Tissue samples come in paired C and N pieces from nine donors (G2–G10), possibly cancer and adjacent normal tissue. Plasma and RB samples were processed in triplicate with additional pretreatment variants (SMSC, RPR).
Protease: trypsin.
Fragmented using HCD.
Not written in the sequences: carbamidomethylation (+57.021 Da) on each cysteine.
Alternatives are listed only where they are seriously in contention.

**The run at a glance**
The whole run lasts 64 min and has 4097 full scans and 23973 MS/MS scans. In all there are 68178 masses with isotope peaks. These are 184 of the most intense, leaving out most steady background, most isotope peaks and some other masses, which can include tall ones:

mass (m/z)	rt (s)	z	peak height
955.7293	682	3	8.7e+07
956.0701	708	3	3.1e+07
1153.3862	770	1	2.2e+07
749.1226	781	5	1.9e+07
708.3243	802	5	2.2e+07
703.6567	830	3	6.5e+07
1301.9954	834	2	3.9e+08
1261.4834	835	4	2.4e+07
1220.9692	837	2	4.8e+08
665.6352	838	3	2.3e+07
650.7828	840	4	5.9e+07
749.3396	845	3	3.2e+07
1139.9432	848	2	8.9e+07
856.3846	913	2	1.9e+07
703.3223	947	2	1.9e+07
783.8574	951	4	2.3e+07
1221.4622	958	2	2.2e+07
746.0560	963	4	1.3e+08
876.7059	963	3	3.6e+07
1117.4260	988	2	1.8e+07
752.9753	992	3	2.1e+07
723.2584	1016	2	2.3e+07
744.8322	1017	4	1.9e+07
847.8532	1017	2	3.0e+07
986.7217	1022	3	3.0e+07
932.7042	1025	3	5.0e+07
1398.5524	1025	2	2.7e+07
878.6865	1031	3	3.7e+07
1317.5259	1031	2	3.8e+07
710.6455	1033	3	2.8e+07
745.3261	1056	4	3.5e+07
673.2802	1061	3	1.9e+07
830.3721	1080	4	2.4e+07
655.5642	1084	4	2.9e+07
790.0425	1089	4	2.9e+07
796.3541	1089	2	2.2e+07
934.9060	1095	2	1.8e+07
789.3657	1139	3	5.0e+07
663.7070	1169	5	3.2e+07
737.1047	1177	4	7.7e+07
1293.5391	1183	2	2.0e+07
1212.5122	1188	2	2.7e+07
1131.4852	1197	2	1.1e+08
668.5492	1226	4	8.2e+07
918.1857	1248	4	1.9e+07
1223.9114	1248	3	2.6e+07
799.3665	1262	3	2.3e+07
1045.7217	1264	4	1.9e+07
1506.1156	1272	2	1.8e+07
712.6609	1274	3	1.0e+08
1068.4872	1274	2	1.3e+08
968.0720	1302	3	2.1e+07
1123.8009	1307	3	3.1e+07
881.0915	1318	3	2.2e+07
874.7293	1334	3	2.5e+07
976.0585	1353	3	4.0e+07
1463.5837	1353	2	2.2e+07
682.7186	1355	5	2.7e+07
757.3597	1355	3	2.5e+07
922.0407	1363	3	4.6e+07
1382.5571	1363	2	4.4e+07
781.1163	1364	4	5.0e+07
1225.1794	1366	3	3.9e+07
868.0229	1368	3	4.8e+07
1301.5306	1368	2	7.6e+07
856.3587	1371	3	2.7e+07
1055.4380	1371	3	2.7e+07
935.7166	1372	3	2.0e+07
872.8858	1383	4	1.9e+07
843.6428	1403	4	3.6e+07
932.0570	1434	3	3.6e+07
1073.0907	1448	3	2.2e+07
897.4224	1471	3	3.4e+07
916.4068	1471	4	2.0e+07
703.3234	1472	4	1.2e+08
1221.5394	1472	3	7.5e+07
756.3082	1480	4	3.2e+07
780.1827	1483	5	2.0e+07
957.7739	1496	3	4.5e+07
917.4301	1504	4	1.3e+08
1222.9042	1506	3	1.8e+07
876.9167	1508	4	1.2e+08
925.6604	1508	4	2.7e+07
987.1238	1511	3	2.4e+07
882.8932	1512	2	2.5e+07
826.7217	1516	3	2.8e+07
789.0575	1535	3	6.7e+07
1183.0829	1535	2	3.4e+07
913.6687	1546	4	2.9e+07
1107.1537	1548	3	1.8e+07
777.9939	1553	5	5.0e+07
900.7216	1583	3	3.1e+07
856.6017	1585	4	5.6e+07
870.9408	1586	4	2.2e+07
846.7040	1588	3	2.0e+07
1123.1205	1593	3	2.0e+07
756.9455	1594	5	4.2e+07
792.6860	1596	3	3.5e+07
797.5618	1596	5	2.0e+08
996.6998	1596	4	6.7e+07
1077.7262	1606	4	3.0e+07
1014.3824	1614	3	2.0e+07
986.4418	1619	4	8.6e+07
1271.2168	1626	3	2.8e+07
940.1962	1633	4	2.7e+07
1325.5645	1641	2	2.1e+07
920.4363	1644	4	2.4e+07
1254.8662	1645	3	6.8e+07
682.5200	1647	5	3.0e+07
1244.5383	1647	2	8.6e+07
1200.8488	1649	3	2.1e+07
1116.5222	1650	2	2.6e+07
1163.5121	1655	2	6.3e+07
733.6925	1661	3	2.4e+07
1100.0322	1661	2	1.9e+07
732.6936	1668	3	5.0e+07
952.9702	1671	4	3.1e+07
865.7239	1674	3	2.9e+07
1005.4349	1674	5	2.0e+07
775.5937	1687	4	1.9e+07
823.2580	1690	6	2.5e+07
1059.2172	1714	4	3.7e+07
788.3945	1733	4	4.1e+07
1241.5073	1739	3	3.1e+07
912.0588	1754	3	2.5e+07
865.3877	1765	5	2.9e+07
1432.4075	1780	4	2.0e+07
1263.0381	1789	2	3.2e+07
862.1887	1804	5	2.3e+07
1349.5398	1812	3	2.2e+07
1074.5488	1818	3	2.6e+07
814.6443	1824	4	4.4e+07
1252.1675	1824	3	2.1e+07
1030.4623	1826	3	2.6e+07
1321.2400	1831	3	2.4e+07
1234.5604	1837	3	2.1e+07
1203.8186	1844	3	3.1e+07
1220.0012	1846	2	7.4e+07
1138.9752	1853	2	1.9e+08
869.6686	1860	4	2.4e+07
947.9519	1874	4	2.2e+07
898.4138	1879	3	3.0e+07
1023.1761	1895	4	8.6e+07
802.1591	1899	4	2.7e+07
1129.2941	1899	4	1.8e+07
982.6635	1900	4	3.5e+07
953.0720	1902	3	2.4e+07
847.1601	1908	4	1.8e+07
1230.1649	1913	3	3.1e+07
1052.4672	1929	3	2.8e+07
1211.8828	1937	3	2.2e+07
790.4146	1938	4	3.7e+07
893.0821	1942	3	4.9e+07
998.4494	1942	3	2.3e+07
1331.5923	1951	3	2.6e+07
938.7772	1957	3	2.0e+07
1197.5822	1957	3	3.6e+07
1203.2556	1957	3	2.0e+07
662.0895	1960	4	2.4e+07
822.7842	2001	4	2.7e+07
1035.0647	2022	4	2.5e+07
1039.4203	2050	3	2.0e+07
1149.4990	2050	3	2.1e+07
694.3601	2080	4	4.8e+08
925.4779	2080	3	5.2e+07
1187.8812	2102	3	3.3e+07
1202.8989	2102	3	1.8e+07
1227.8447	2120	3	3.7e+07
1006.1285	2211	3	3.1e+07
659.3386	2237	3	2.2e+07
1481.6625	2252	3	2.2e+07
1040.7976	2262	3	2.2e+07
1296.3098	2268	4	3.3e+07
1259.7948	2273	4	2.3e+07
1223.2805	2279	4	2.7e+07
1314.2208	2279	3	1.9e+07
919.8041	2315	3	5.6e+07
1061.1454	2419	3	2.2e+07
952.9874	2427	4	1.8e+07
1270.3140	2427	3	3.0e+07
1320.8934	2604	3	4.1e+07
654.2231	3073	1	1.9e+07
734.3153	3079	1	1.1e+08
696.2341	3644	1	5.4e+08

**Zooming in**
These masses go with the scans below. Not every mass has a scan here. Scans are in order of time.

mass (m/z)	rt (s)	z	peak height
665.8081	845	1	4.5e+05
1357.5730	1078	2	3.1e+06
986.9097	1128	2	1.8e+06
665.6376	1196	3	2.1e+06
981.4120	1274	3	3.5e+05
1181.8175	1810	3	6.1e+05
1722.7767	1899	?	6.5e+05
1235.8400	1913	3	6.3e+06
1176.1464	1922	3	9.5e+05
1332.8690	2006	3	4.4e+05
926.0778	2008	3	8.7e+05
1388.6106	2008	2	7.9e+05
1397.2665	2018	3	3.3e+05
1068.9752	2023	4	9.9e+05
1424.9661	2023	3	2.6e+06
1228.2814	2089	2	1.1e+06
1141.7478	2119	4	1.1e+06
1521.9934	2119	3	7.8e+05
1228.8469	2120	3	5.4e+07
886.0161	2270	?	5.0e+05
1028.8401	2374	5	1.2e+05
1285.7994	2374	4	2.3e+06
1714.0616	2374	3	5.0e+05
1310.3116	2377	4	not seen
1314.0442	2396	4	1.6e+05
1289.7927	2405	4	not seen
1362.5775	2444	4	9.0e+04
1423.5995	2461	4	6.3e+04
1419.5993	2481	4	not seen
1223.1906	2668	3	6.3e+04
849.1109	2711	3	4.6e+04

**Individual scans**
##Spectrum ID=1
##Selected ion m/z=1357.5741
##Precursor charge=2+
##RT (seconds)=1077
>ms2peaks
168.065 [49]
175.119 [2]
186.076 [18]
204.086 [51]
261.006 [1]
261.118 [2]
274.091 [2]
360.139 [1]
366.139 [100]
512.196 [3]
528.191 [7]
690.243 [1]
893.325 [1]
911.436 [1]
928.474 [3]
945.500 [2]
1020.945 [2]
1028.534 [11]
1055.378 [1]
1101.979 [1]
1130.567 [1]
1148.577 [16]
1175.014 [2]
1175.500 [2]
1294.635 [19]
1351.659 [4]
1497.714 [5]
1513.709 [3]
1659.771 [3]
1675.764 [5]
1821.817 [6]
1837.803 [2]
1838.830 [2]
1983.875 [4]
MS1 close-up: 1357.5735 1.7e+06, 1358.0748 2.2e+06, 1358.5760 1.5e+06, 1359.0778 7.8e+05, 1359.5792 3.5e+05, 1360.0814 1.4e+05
Leading candidate: unidentified

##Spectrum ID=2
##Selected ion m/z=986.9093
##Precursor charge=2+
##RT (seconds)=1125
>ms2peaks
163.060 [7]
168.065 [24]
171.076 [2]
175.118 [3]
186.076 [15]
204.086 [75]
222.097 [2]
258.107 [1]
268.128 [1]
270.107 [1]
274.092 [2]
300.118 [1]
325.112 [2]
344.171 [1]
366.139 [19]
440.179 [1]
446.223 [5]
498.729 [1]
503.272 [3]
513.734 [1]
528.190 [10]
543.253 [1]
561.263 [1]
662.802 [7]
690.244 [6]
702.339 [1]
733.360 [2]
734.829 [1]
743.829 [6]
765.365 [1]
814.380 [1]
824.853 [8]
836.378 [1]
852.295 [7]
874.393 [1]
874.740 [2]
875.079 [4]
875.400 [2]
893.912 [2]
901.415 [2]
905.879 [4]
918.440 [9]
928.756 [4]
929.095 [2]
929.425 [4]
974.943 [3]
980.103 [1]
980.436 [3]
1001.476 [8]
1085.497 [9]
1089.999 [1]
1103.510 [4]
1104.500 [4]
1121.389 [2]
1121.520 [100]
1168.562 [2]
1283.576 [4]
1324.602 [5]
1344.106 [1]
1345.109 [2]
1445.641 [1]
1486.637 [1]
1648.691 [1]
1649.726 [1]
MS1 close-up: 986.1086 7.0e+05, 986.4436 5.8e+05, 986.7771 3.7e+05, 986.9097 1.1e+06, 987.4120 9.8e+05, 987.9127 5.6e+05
Leading candidate: N[+1054.3700]ATEAAWR - 0.90
What each peak is:
175.118	y1
503.272	y4
733.360	y6
344.171	y2-NH3
270.107	b3-NH3
168.065	HexNAc-2H2O oxonium
186.076	HexNAc-H2O oxonium
204.086	HexNAc oxonium
366.139	HexHexNAc oxonium
528.190	Hex2HexNAc oxonium
561.263	Y1²⁺
662.802	Y2²⁺
743.829	Y3²⁺
824.853	Y4²⁺
905.879	Y5²⁺
918.440	Y0
1121.520	Y1
1324.602	Y2
1486.637	Y3
1648.691	Y4

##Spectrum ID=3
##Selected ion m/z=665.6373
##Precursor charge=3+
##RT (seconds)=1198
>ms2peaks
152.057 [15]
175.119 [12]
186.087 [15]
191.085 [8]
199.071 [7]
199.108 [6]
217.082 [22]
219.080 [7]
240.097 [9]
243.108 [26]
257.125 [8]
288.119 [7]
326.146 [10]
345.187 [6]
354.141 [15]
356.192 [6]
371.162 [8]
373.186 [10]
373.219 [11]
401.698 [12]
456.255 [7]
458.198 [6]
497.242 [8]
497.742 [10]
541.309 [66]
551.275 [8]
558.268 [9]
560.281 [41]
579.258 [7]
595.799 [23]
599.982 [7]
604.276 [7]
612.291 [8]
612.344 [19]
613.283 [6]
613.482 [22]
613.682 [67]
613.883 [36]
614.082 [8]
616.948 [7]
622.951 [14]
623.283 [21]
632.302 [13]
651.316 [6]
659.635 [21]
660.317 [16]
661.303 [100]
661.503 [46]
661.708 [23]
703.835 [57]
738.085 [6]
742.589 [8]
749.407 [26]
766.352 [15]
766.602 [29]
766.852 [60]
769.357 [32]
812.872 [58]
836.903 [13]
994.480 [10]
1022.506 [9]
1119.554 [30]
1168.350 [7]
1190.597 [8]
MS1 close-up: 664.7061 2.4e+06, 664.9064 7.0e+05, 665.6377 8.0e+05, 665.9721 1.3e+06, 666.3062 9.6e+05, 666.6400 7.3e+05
Leading candidate: GAGGQSMSEAPTGDHAPAPTR - 0.99
What each peak is:
175.119	y1
373.219	y3
541.309	y5
612.344	y6
749.407	y7
1022.506	y10
1119.554	y11
560.281	y11²⁺
1190.597	y12
595.799	y12²⁺
660.317	y13²⁺
703.835	y14²⁺
769.357	y15²⁺
812.872	y16²⁺
622.951	y19³⁺
186.087	b3
243.108	b4
458.198	b6
356.192	y3-NH3
551.275	y11-H2O²⁺
651.316	y13-H2O²⁺
354.141	b5-NH3
659.635	p-H2O³⁺
191.085	internal-SM-CO
199.071	internal-SE-H2O
199.108	internal-PT
217.082	internal-SE
219.080	internal-SM
288.119	internal-SEA
623.283	y19³⁺ 13C

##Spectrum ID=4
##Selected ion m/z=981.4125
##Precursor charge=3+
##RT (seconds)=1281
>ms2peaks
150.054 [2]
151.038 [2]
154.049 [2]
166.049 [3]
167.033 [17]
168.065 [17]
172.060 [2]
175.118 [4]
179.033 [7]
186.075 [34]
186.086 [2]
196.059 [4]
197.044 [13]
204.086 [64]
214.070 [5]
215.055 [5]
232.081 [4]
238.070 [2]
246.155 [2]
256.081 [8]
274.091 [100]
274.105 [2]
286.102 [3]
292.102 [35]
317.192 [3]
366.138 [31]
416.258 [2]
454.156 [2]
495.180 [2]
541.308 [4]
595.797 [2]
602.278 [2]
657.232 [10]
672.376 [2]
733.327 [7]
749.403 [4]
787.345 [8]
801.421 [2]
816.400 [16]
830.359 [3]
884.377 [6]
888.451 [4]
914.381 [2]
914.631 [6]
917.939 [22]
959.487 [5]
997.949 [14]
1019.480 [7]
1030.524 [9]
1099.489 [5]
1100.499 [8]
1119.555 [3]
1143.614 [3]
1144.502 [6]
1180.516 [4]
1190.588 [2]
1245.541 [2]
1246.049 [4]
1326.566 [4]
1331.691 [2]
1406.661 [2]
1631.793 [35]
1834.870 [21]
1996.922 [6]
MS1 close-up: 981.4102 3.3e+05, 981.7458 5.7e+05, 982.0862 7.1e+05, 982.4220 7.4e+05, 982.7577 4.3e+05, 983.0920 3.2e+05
Leading candidate: no reliable match

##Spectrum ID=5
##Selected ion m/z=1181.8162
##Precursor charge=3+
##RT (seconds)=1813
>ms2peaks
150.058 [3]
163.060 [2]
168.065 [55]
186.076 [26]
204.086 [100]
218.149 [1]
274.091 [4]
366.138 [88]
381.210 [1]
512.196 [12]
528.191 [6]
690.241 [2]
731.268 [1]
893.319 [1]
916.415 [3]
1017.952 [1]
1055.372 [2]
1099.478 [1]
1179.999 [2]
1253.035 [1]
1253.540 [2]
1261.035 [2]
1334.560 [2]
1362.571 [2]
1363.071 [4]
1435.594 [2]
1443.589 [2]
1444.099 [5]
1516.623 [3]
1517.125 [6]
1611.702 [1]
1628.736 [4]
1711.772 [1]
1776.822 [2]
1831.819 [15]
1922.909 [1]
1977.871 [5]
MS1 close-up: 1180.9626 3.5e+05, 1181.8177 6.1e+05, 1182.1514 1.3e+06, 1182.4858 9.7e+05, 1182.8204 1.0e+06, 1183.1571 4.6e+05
Leading candidate: no reliable match

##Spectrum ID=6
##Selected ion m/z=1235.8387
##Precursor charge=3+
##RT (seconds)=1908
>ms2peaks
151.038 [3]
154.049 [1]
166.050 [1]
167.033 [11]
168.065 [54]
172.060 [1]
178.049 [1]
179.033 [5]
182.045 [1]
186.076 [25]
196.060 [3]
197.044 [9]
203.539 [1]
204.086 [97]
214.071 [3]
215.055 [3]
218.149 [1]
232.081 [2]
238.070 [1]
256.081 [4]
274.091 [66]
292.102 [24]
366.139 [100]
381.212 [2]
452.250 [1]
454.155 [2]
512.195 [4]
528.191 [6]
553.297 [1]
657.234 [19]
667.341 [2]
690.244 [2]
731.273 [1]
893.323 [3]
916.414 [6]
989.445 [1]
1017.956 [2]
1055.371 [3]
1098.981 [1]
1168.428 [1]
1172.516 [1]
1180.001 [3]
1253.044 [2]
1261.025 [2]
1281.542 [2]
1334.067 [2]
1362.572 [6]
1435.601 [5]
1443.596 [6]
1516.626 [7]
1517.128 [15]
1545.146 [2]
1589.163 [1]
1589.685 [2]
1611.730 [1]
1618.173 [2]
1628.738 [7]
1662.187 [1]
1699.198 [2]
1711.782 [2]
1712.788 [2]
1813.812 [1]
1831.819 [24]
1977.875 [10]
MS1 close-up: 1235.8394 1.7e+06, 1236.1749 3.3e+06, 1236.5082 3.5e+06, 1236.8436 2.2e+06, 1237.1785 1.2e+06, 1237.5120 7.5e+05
Leading candidate: VDLEDFENNTAYAK carrying about 2077 Da of N-glycan of unsettled composition - 0.90
What each peak is:
218.149	y2
381.212	y3
452.250	y4
553.297	y5
667.341	y6
1172.516	y10
168.065	HexNAc-2H2O oxonium
186.076	HexNAc-H2O oxonium
204.086	HexNAc oxonium
366.139	HexHexNAc oxonium
512.195	HexHexNAcFuc oxonium
528.191	Hex2HexNAc oxonium
916.414	Y1²⁺
989.445	Y1+Fuc²⁺
1017.956	Y2²⁺
1098.981	Y3²⁺
1180.001	Y4²⁺
1261.025	Y5²⁺
1628.738	Y0
1831.819	Y1
1977.875	Y1+Fuc

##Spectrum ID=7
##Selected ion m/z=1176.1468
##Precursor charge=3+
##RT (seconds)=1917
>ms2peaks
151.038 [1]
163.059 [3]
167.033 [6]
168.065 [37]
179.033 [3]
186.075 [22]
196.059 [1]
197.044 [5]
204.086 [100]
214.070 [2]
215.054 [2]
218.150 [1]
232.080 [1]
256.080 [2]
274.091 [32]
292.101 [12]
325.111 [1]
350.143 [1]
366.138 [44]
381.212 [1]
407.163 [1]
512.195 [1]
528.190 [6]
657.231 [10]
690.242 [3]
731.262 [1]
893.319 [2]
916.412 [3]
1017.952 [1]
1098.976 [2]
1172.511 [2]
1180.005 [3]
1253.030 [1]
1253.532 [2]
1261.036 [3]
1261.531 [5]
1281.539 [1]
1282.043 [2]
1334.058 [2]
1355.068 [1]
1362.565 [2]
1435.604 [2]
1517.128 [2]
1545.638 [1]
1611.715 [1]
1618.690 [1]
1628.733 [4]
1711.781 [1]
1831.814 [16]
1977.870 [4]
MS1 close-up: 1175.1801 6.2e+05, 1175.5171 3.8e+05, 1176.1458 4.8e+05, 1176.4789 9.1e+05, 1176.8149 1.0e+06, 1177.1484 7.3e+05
Leading candidate: VDLEDFEN[+1897.6821]NTAYAK - 0.90
What each peak is:
218.150	y2
381.212	y3
1172.511	y10
168.065	HexNAc-2H2O oxonium
186.075	HexNAc-H2O oxonium
204.086	HexNAc oxonium
274.091	NeuAc-H2O oxonium
292.101	NeuAc oxonium
366.138	HexHexNAc oxonium
512.195	HexHexNAcFuc oxonium
528.190	Hex2HexNAc oxonium
657.231	HexHexNAcNeuAc oxonium
916.412	Y1²⁺
1017.952	Y2²⁺
1098.976	Y3²⁺
1180.005	Y4²⁺
1261.036	Y5²⁺
1628.733	Y0
1831.814	Y1
1977.870	Y1+Fuc
1261.531	Y5²⁺ 13C

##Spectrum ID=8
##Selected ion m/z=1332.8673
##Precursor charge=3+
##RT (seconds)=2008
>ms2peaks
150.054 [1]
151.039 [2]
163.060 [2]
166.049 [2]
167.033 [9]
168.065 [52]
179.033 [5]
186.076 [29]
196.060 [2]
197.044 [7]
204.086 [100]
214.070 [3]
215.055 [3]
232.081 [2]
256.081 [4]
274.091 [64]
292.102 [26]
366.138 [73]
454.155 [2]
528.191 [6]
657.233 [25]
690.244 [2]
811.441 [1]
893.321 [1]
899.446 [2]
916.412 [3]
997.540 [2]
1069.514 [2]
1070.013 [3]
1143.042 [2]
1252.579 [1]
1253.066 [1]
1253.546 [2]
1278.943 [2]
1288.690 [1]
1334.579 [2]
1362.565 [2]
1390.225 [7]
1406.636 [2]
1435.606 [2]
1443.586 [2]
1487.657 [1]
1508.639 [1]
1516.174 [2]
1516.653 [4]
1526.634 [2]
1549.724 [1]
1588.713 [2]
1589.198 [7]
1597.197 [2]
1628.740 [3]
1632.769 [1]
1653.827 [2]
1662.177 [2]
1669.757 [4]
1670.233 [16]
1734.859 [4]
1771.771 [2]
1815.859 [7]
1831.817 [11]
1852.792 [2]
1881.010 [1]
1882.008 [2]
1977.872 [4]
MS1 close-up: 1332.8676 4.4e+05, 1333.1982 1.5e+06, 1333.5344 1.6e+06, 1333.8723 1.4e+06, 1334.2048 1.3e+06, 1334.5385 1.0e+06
Leading candidate: not identified

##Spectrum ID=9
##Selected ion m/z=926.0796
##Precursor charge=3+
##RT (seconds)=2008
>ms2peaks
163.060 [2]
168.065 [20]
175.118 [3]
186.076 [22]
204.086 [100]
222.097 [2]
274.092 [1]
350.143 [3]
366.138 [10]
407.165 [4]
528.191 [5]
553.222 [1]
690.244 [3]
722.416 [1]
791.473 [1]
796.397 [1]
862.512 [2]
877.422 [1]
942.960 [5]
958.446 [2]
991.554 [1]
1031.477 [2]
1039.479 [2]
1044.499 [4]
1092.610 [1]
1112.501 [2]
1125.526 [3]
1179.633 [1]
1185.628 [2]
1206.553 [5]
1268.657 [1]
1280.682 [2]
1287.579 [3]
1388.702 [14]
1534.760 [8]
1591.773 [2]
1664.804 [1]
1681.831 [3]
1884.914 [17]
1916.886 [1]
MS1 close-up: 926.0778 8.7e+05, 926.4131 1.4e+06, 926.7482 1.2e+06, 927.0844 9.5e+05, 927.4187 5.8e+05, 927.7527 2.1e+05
Leading candidate: SYNVTSVLFR, glycosylated (about 1591 Da of glycan, composition uncertain) - 0.90
What each peak is:
175.118	y1
722.416	y6
168.065	HexNAc-2H2O oxonium
186.076	HexNAc-H2O oxonium
204.086	HexNAc oxonium
366.138	HexHexNAc oxonium
528.191	Hex2HexNAc oxonium
796.397	Y2²⁺
877.422	Y3²⁺
958.446	Y4²⁺
1039.479	Y5²⁺
1185.628	Y0
1388.702	Y1
1534.760	Y1+Fuc
1591.773	Y2

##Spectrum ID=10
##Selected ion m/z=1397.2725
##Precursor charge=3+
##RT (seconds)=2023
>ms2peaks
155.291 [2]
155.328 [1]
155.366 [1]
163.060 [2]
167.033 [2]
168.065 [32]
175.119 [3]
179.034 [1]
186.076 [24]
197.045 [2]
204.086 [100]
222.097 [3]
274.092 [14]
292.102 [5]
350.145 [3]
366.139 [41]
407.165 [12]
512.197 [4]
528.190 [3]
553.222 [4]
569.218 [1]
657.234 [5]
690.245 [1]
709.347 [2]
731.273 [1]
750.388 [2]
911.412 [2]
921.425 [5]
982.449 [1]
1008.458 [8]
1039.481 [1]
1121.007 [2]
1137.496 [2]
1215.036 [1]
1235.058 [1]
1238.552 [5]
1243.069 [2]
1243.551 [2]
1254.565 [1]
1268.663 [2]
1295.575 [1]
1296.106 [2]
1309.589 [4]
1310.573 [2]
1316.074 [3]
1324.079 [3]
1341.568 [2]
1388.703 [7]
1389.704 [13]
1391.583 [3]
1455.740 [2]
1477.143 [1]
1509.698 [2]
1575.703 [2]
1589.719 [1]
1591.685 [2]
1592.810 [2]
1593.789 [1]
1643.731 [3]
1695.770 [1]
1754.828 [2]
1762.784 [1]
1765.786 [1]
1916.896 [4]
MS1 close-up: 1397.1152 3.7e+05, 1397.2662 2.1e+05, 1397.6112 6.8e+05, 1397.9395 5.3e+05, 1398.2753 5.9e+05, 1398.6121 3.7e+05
Leading candidate: DTDTLVHEAGSQYGTWTEQCQSGESLATESPDSSATSTR - 0.90
What each peak is:
175.119	y1
709.347	y7
921.425	y9
1008.458	y10
1137.496	y11
1238.552	y12
1309.589	y13
1509.698	y15
1695.770	y17
1215.036	y23²⁺
911.412	b8
982.449	b9
1039.481	b10
1254.565	b12
1575.703	b15
1591.685	b29²⁺
1765.786	y18-NH3
1391.583	p-NH3³⁺

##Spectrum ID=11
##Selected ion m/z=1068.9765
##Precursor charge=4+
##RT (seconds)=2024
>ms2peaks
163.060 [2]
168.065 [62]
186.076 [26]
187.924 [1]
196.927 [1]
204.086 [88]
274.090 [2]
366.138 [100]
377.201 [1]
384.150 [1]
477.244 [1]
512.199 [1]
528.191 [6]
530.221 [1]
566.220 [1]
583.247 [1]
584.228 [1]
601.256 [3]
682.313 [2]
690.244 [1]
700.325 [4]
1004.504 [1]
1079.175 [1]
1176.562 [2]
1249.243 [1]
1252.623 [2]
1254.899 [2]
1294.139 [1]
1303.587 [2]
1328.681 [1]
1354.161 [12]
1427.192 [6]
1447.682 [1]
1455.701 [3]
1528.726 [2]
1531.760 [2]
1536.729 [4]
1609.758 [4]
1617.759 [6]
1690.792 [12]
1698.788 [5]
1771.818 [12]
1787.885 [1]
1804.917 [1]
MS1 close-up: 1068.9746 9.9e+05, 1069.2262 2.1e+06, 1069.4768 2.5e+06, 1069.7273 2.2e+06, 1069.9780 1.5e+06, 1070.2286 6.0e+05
Leading candidate: DGTQQAVPLEHPSSPWGLN[+1768.6395]LTEK - 0.90
What each peak is:
377.201	y3
1328.681	y12
1804.917	y16
530.221	b5
601.256	b6
700.325	b7
1176.562	b11
1447.682	b14
1787.885	y16-NH3
384.150	b4-H2O
583.247	b6-H2O
584.228	b6-NH3
682.313	b7-H2O
168.065	HexNAc-2H2O oxonium
186.076	HexNAc-H2O oxonium
204.086	HexNAc oxonium
366.138	HexHexNAc oxonium
512.199	HexHexNAcFuc oxonium
528.191	Hex2HexNAc oxonium
1252.623	Y0²⁺
1354.161	Y1²⁺
1427.192	Y1+Fuc²⁺
1455.701	Y2²⁺
1528.726	Y2+Fuc²⁺
1536.729	Y3²⁺
1617.759	Y4²⁺
1698.788	Y5²⁺
477.244	internal-PLEH

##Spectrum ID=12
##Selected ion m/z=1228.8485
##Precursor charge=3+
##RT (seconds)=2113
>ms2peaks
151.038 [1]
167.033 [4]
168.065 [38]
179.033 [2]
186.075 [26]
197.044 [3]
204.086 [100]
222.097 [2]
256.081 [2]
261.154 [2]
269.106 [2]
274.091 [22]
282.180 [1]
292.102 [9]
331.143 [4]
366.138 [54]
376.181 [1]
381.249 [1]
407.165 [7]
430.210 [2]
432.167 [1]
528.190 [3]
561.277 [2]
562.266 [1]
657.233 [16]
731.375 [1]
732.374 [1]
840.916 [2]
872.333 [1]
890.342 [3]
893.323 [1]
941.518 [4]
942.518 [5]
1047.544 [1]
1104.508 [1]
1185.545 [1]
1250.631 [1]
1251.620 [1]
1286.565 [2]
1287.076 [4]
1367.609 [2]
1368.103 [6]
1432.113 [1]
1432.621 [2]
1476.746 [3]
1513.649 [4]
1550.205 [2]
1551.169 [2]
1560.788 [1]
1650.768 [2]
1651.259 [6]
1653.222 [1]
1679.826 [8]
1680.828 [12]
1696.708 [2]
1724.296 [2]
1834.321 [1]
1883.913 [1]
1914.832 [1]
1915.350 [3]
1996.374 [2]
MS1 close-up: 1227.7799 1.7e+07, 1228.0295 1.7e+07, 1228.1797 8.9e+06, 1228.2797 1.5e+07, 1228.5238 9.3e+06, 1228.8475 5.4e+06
Leading candidate: CGLVPVLAENYNK, glycosylated (about 2206 Da of glycan, composition uncertain), taking the precursor as the M+2 isotope peak - 0.90
What each peak is:
261.154	y2
1047.544	y9
331.143	b3
430.210	b4
168.065	HexNAc-2H2O oxonium
186.075	HexNAc-H2O oxonium
204.086	HexNAc oxonium
274.091	NeuAc-H2O oxonium
292.102	NeuAc oxonium
366.138	HexHexNAc oxonium
528.190	Hex2HexNAc oxonium
657.233	HexHexNAcNeuAc oxonium
1476.746	Y0
1679.826	Y1
381.249	internal-PVLA
1680.828	Y1 13C

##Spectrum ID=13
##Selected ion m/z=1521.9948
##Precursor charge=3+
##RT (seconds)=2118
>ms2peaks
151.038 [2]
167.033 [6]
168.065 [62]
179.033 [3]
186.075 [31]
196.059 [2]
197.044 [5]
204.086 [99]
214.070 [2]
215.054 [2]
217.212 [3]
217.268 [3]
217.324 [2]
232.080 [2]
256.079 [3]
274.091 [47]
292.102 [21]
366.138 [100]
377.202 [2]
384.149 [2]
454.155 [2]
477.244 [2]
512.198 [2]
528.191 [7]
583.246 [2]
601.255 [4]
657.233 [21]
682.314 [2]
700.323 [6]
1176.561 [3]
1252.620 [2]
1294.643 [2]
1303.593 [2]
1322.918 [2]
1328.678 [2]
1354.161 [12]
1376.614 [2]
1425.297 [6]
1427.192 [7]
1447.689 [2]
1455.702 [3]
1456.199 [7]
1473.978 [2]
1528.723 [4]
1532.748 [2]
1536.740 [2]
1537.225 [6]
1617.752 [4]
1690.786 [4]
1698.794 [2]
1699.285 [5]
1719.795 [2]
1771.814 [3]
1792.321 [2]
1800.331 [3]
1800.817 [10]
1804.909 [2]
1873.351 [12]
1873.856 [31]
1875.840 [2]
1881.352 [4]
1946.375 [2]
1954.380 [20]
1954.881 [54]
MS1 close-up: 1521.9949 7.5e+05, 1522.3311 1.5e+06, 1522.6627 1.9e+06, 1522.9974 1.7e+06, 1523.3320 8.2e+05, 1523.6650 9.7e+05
Leading candidate: DGTQQAVPLEHPSSPWGLN[+2059.7349]LTEK - 0.90
What each peak is:
377.202	y3
1328.678	y12
1804.909	y16
601.255	b6
700.323	b7
1176.561	b11
384.149	b4-H2O
583.246	b6-H2O
682.314	b7-H2O
168.065	HexNAc-2H2O oxonium
186.075	HexNAc-H2O oxonium
204.086	HexNAc oxonium
274.091	NeuAc-H2O oxonium
292.102	NeuAc oxonium
366.138	HexHexNAc oxonium
512.198	HexHexNAcFuc oxonium
528.191	Hex2HexNAc oxonium
657.233	HexHexNAcNeuAc oxonium
1252.620	Y0²⁺
1354.161	Y1²⁺
1427.192	Y1+Fuc²⁺
1455.702	Y2²⁺
1528.723	Y2+Fuc²⁺
1617.752	Y4²⁺
477.244	internal-PLEH
1456.199	Y2²⁺ 13C

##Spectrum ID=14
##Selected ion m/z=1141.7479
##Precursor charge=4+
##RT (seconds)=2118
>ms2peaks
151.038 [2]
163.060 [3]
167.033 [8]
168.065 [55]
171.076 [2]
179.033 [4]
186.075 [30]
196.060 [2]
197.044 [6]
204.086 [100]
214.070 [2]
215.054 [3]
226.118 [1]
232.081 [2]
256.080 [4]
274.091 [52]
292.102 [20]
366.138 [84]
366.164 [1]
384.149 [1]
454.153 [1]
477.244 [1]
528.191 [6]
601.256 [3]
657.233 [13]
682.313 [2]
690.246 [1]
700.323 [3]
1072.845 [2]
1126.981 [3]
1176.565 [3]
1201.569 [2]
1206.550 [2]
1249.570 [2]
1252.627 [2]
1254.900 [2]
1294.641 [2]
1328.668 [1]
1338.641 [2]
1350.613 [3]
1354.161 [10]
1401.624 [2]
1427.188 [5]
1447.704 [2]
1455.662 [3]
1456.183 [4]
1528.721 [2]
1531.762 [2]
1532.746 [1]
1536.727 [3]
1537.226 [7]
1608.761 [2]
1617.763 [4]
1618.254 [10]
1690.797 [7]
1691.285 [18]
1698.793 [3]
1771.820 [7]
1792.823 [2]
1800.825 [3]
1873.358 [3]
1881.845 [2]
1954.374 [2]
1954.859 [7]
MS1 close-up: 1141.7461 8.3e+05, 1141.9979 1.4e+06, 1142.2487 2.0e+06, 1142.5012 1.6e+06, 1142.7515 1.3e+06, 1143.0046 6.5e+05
Leading candidate: unidentified

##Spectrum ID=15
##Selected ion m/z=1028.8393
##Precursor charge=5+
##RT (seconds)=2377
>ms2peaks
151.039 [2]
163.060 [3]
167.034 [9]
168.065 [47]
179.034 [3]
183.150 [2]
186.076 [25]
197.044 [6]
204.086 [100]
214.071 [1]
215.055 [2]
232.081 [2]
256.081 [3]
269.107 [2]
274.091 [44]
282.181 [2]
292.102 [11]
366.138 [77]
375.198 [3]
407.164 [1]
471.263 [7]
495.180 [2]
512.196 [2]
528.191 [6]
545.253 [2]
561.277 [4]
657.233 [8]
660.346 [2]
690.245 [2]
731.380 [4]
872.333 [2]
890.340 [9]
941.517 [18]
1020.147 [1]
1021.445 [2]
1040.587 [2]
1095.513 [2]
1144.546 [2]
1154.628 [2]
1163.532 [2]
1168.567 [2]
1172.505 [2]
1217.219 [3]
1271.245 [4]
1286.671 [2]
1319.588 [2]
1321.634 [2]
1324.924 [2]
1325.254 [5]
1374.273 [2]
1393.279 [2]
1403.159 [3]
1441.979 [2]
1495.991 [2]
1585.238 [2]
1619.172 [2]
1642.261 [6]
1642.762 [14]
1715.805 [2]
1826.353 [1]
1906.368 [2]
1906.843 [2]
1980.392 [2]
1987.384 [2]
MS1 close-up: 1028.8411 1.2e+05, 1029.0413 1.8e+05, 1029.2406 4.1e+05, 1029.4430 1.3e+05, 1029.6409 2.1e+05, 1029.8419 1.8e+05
Leading candidate: MHYDQSQPPYYN[+2059.7349]VTAMNVPIAVWNGGK - 0.90
What each peak is:
375.198	y4
561.277	y5
660.346	y6
731.380	y7
941.517	y9
471.263	y9²⁺
1040.587	y10
1154.628	y11
269.107	b2
890.340	b7
872.333	b7-H2O
168.065	HexNAc-2H2O oxonium
186.076	HexNAc-H2O oxonium
204.086	HexNAc oxonium
274.091	NeuAc-H2O oxonium
292.102	NeuAc oxonium
366.138	HexHexNAc oxonium
512.196	HexHexNAcFuc oxonium
528.191	Hex2HexNAc oxonium
657.233	HexHexNAcNeuAc oxonium
1324.924	Y5³⁺
1642.261	Y1²⁺
282.181	internal-PIA
1325.254	Y5³⁺ 13C
1642.762	Y1²⁺ 13C

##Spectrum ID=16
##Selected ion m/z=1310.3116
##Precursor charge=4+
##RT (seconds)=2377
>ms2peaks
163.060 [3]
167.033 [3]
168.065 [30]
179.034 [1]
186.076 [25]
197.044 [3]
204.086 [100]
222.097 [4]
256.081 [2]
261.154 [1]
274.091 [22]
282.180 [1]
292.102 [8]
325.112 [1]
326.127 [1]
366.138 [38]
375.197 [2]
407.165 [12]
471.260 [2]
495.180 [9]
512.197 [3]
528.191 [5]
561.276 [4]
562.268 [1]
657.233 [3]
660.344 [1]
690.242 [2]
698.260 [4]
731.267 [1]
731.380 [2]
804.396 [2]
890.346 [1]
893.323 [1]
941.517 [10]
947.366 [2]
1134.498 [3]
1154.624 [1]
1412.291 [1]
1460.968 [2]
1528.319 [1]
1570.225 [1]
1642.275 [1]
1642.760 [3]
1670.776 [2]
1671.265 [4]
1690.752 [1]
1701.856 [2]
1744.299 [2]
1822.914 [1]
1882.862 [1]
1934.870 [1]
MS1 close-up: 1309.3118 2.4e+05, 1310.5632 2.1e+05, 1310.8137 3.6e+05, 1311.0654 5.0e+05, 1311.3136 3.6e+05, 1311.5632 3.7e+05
Leading candidate: none found

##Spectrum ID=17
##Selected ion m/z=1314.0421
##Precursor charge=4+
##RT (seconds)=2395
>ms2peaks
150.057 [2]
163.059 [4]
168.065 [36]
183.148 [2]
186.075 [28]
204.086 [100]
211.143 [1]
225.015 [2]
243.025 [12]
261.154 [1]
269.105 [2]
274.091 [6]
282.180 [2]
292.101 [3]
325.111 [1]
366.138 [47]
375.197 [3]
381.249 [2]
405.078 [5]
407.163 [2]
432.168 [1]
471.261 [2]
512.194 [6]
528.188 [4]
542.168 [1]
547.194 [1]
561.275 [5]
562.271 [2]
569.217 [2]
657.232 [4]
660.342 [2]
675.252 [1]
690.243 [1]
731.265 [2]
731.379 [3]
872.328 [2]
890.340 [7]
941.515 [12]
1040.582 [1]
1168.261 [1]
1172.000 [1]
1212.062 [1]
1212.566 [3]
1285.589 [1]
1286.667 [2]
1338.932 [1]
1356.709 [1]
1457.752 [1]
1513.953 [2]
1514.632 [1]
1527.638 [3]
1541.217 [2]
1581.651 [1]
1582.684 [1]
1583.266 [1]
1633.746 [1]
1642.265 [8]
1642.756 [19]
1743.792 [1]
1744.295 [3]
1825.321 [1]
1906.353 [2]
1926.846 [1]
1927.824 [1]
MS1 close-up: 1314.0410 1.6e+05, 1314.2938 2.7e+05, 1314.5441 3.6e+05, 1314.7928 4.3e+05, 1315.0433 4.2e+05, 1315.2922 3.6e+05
Leading candidate: MHYDQSQPPYYNVTAMNVPIAVWNGGK carrying about 2173 Da of N-glycan of unsettled composition - 0.90
What each peak is:
261.154	y3
375.197	y4
561.275	y5
660.342	y6
731.379	y7
941.515	y9
471.261	y9²⁺
1040.582	y10
1356.709	y13
1457.752	y14
269.105	b2
432.168	b3
547.194	b4
675.252	b5
890.340	b7
872.328	b7-H2O
168.065	HexNAc-2H2O oxonium
186.075	HexNAc-H2O oxonium
204.086	HexNAc oxonium
366.138	HexHexNAc oxonium
512.194	HexHexNAcFuc oxonium
528.188	Hex2HexNAc oxonium
1642.265	Y1²⁺
1743.792	Y2²⁺
183.148	internal-PI-CO
211.143	internal-PI
282.180	internal-PIA
381.249	internal-VPIA
1642.756	Y1²⁺ 13C
1744.295	Y2²⁺ 13C

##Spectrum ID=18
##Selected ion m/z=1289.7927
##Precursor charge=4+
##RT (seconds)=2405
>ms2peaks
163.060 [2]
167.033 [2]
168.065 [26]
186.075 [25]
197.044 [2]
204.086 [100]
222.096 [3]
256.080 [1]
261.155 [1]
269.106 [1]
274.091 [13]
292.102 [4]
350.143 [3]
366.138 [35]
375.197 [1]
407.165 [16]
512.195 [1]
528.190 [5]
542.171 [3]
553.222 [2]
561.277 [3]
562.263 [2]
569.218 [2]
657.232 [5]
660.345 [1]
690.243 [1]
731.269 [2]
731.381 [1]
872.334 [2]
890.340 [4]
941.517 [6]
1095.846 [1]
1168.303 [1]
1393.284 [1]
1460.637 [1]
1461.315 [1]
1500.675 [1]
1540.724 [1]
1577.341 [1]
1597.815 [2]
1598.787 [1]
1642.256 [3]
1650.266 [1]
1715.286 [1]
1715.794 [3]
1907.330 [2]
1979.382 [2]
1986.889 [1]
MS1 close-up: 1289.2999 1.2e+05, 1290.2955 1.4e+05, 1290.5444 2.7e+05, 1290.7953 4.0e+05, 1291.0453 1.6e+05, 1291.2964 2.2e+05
Leading candidate: MHYDQSQPPYYNVTAMNVPIAVWNGGK, glycosylated (about 2076 Da of glycan, composition uncertain) - 0.90
What each peak is:
261.155	y3
375.197	y4
561.277	y5
660.345	y6
731.381	y7
941.517	y9
269.106	b2
890.340	b7
872.334	b7-H2O
168.065	HexNAc-2H2O oxonium
186.075	HexNAc-H2O oxonium
204.086	HexNAc oxonium
274.091	NeuAc-H2O oxonium
292.102	NeuAc oxonium
366.138	HexHexNAc oxonium
528.190	Hex2HexNAc oxonium
657.232	HexHexNAcNeuAc oxonium
1540.724	Y0²⁺
1642.256	Y1²⁺
1986.889	Y5²⁺

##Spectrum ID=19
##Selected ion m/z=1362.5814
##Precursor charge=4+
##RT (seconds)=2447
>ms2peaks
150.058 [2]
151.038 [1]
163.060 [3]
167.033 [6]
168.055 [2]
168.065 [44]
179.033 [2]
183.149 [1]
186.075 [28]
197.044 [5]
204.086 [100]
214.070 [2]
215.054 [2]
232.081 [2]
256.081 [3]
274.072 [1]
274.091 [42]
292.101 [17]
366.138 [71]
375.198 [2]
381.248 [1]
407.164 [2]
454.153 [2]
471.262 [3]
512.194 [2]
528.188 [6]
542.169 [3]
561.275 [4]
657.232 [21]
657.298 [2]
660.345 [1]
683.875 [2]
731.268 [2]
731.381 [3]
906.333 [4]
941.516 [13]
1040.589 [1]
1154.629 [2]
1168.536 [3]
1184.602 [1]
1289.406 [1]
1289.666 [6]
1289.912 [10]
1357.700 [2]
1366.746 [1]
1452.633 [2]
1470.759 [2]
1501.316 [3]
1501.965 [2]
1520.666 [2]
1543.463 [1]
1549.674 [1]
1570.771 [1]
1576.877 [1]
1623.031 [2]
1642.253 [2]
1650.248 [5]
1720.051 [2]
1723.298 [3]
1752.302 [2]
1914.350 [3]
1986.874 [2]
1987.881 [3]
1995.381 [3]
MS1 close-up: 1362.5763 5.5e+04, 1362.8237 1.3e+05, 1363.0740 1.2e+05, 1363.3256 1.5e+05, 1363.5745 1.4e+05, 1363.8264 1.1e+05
Leading candidate: M[+15.9949]HYDQSQPPYYNVTAMNVPIAVWNGGK carrying about 2351 Da of N-glycan of unsettled composition - 0.90
What each peak is:
375.198	y4
561.275	y5
660.345	y6
731.381	y7
941.516	y9
471.262	y9²⁺
1040.589	y10
1154.629	y11
906.333	b7
168.065	HexNAc-2H2O oxonium
186.075	HexNAc-H2O oxonium
204.086	HexNAc oxonium
274.091	NeuAc-H2O oxonium
292.101	NeuAc oxonium
366.138	HexHexNAc oxonium
512.194	HexHexNAcFuc oxonium
528.188	Hex2HexNAc oxonium
657.232	HexHexNAcNeuAc oxonium
1650.248	Y1²⁺
1723.298	Y1+Fuc²⁺
381.248	internal-VPIA

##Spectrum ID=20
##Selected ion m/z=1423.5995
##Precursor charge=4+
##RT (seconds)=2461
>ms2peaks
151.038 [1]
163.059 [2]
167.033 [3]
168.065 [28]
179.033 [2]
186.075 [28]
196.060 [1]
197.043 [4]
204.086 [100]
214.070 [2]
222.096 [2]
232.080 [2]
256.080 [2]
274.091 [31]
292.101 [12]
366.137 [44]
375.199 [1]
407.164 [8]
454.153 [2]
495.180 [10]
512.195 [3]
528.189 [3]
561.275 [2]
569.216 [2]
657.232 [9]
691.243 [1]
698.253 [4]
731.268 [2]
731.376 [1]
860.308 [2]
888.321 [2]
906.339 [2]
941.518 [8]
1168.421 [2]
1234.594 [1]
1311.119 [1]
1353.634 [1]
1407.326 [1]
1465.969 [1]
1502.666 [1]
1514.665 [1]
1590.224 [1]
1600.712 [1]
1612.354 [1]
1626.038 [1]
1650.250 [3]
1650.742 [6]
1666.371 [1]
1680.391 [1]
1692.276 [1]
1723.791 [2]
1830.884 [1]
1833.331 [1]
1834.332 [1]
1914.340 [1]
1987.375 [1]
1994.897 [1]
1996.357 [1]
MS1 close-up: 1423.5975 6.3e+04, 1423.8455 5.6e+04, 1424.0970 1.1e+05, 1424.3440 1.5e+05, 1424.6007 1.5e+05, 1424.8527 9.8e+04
Leading candidate: M[+15.9949]HYDQSQPPYYN[+2594.9363]VTAMNVPIAVWNGGK - 0.90
What each peak is:
375.199	y4
561.275	y5
731.376	y7
941.518	y9
691.243	b5
906.339	b7
888.321	b7-H2O
168.065	HexNAc-2H2O oxonium
186.075	HexNAc-H2O oxonium
204.086	HexNAc oxonium
274.091	NeuAc-H2O oxonium
292.101	NeuAc oxonium
366.137	HexHexNAc oxonium
512.195	HexHexNAcFuc oxonium
528.189	Hex2HexNAc oxonium
657.232	HexHexNAcNeuAc oxonium
1650.250	Y1²⁺
1994.897	Y5²⁺
1650.742	Y1²⁺ 13C

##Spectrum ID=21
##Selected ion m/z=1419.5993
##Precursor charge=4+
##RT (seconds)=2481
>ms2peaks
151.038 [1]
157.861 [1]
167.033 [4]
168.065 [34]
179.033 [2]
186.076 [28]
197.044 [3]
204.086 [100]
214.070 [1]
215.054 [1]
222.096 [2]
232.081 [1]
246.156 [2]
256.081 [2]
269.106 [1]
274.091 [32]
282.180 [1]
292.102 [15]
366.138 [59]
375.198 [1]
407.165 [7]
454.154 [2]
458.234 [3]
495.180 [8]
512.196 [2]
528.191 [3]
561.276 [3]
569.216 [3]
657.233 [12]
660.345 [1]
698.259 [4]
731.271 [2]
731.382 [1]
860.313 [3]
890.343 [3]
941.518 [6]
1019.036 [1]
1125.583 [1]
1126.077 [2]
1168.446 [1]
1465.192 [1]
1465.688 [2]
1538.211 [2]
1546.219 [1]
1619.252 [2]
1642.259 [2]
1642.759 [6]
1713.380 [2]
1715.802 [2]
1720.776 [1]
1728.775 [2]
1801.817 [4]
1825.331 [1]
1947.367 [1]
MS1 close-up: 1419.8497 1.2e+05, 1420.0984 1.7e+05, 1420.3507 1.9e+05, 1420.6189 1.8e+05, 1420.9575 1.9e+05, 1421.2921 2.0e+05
Leading candidate: no reliable match

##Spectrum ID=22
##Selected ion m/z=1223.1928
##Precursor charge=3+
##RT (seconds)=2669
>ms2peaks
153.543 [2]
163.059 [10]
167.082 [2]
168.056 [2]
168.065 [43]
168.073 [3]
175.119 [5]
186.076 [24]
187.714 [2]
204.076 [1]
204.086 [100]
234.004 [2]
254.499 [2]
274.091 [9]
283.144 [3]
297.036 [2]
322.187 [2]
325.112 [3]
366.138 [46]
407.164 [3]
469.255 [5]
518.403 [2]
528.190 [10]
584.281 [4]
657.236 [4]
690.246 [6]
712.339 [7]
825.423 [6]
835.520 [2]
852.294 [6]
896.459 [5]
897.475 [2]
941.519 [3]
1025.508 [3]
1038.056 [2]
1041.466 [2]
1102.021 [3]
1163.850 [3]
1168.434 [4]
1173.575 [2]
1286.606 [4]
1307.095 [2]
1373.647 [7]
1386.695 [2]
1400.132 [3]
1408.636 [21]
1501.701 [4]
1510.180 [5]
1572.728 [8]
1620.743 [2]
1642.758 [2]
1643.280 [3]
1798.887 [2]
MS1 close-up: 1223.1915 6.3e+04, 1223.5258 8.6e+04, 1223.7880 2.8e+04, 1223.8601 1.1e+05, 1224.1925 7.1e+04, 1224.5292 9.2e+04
Leading candidate: FYATN[+1054.3700]DTEVAQSNFEALQDFFR - 0.90
What each peak is:
175.119	y1
322.187	y2
469.255	y3
584.281	y4
712.339	y5
825.423	y6
896.459	y7
1025.508	y8
1286.606	y10
1373.647	y11
1501.701	y12
1572.728	y13
283.144	a2
168.065	HexNAc-2H2O oxonium
186.076	HexNAc-H2O oxonium
204.086	HexNAc oxonium
366.138	HexHexNAc oxonium
528.190	Hex2HexNAc oxonium
1307.095	Y0²⁺
1408.636	Y1²⁺
1510.180	Y2²⁺

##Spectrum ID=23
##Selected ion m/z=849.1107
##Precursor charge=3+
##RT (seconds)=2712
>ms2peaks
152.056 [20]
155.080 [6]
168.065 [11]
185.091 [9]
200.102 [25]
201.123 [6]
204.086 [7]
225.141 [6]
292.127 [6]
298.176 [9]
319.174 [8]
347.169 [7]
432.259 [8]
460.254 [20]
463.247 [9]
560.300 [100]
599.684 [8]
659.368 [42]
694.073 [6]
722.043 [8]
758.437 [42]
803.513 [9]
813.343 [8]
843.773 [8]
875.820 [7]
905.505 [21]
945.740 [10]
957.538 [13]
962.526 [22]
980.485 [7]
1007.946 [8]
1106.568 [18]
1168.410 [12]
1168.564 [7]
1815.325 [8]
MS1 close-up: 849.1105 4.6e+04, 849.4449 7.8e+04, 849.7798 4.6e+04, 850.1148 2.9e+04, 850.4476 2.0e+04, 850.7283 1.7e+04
Leading candidate: GAAFLSITTIYAETGSGFVVPSASAK - 0.90
What each peak is:
463.247	y5
560.300	y6
659.368	y7
758.437	y8
905.505	y9
962.526	y10
1106.568	y12
200.102	b3
347.169	b4
460.254	b5
201.123	y2-NH3
957.538	b10-H2O
319.174	a4
432.259	a5
185.091	internal-PS
292.127	internal-SGF

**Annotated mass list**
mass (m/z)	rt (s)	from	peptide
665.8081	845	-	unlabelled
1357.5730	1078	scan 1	unlabelled
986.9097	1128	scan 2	N[+1054.3700]ATEAAWR
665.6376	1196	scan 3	GAGGQSMSEAPTGDHAPAPTR
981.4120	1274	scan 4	unlabelled
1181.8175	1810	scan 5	unlabelled
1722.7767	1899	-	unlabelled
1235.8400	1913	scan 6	VDLEDFENNTAYAK, glycosylated (about 2077 Da of glycan, composition uncertain)
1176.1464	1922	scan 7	VDLEDFEN[+1897.6821]NTAYAK
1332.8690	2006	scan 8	unlabelled
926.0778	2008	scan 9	SYNVTSVLFR carrying about 1591 Da of N-glycan of unsettled composition
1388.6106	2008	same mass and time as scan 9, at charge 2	SYNVTSVLFR with an N-glycan of about 1591 Da, composition not settled
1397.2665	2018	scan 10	DTDTLVHEAGSQYGTWTEQCQSGESLATESPDSSATSTR
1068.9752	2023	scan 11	DGTQQAVPLEHPSSPWGLN[+1768.6395]LTEK
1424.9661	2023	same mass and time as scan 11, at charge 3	DGTQQAVPLEHPSSPWGLN[+1768.6395]LTEK
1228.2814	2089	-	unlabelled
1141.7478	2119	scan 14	unlabelled
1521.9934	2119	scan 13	DGTQQAVPLEHPSSPWGLN[+2059.7349]LTEK
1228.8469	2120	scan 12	CGLVPVLAENYNK, glycosylated (about 2206 Da of glycan, composition uncertain), taking the precursor as the M+2 isotope peak
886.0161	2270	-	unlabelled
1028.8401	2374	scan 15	MHYDQSQPPYYN[+2059.7349]VTAMNVPIAVWNGGK
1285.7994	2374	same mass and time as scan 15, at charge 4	MHYDQSQPPYYN[+2059.7349]VTAMNVPIAVWNGGK
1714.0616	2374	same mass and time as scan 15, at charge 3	MHYDQSQPPYYN[+2059.7349]VTAMNVPIAVWNGGK
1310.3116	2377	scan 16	unlabelled
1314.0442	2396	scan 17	MHYDQSQPPYYNVTAMNVPIAVWNGGK with an N-glycan of about 2173 Da, composition not settled
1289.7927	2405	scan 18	MHYDQSQPPYYNVTAMNVPIAVWNGGK, glycosylated (about 2076 Da of glycan, composition uncertain)
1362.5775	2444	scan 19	M[+15.9949]HYDQSQPPYYNVTAMNVPIAVWNGGK with an N-glycan of about 2351 Da, composition not settled
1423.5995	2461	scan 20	M[+15.9949]HYDQSQPPYYN[+2594.9363]VTAMNVPIAVWNGGK
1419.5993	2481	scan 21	unlabelled
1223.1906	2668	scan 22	FYATN[+1054.3700]DTEVAQSNFEALQDFFR
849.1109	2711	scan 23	GAAFLSITTIYAETGSGFVVPSASAK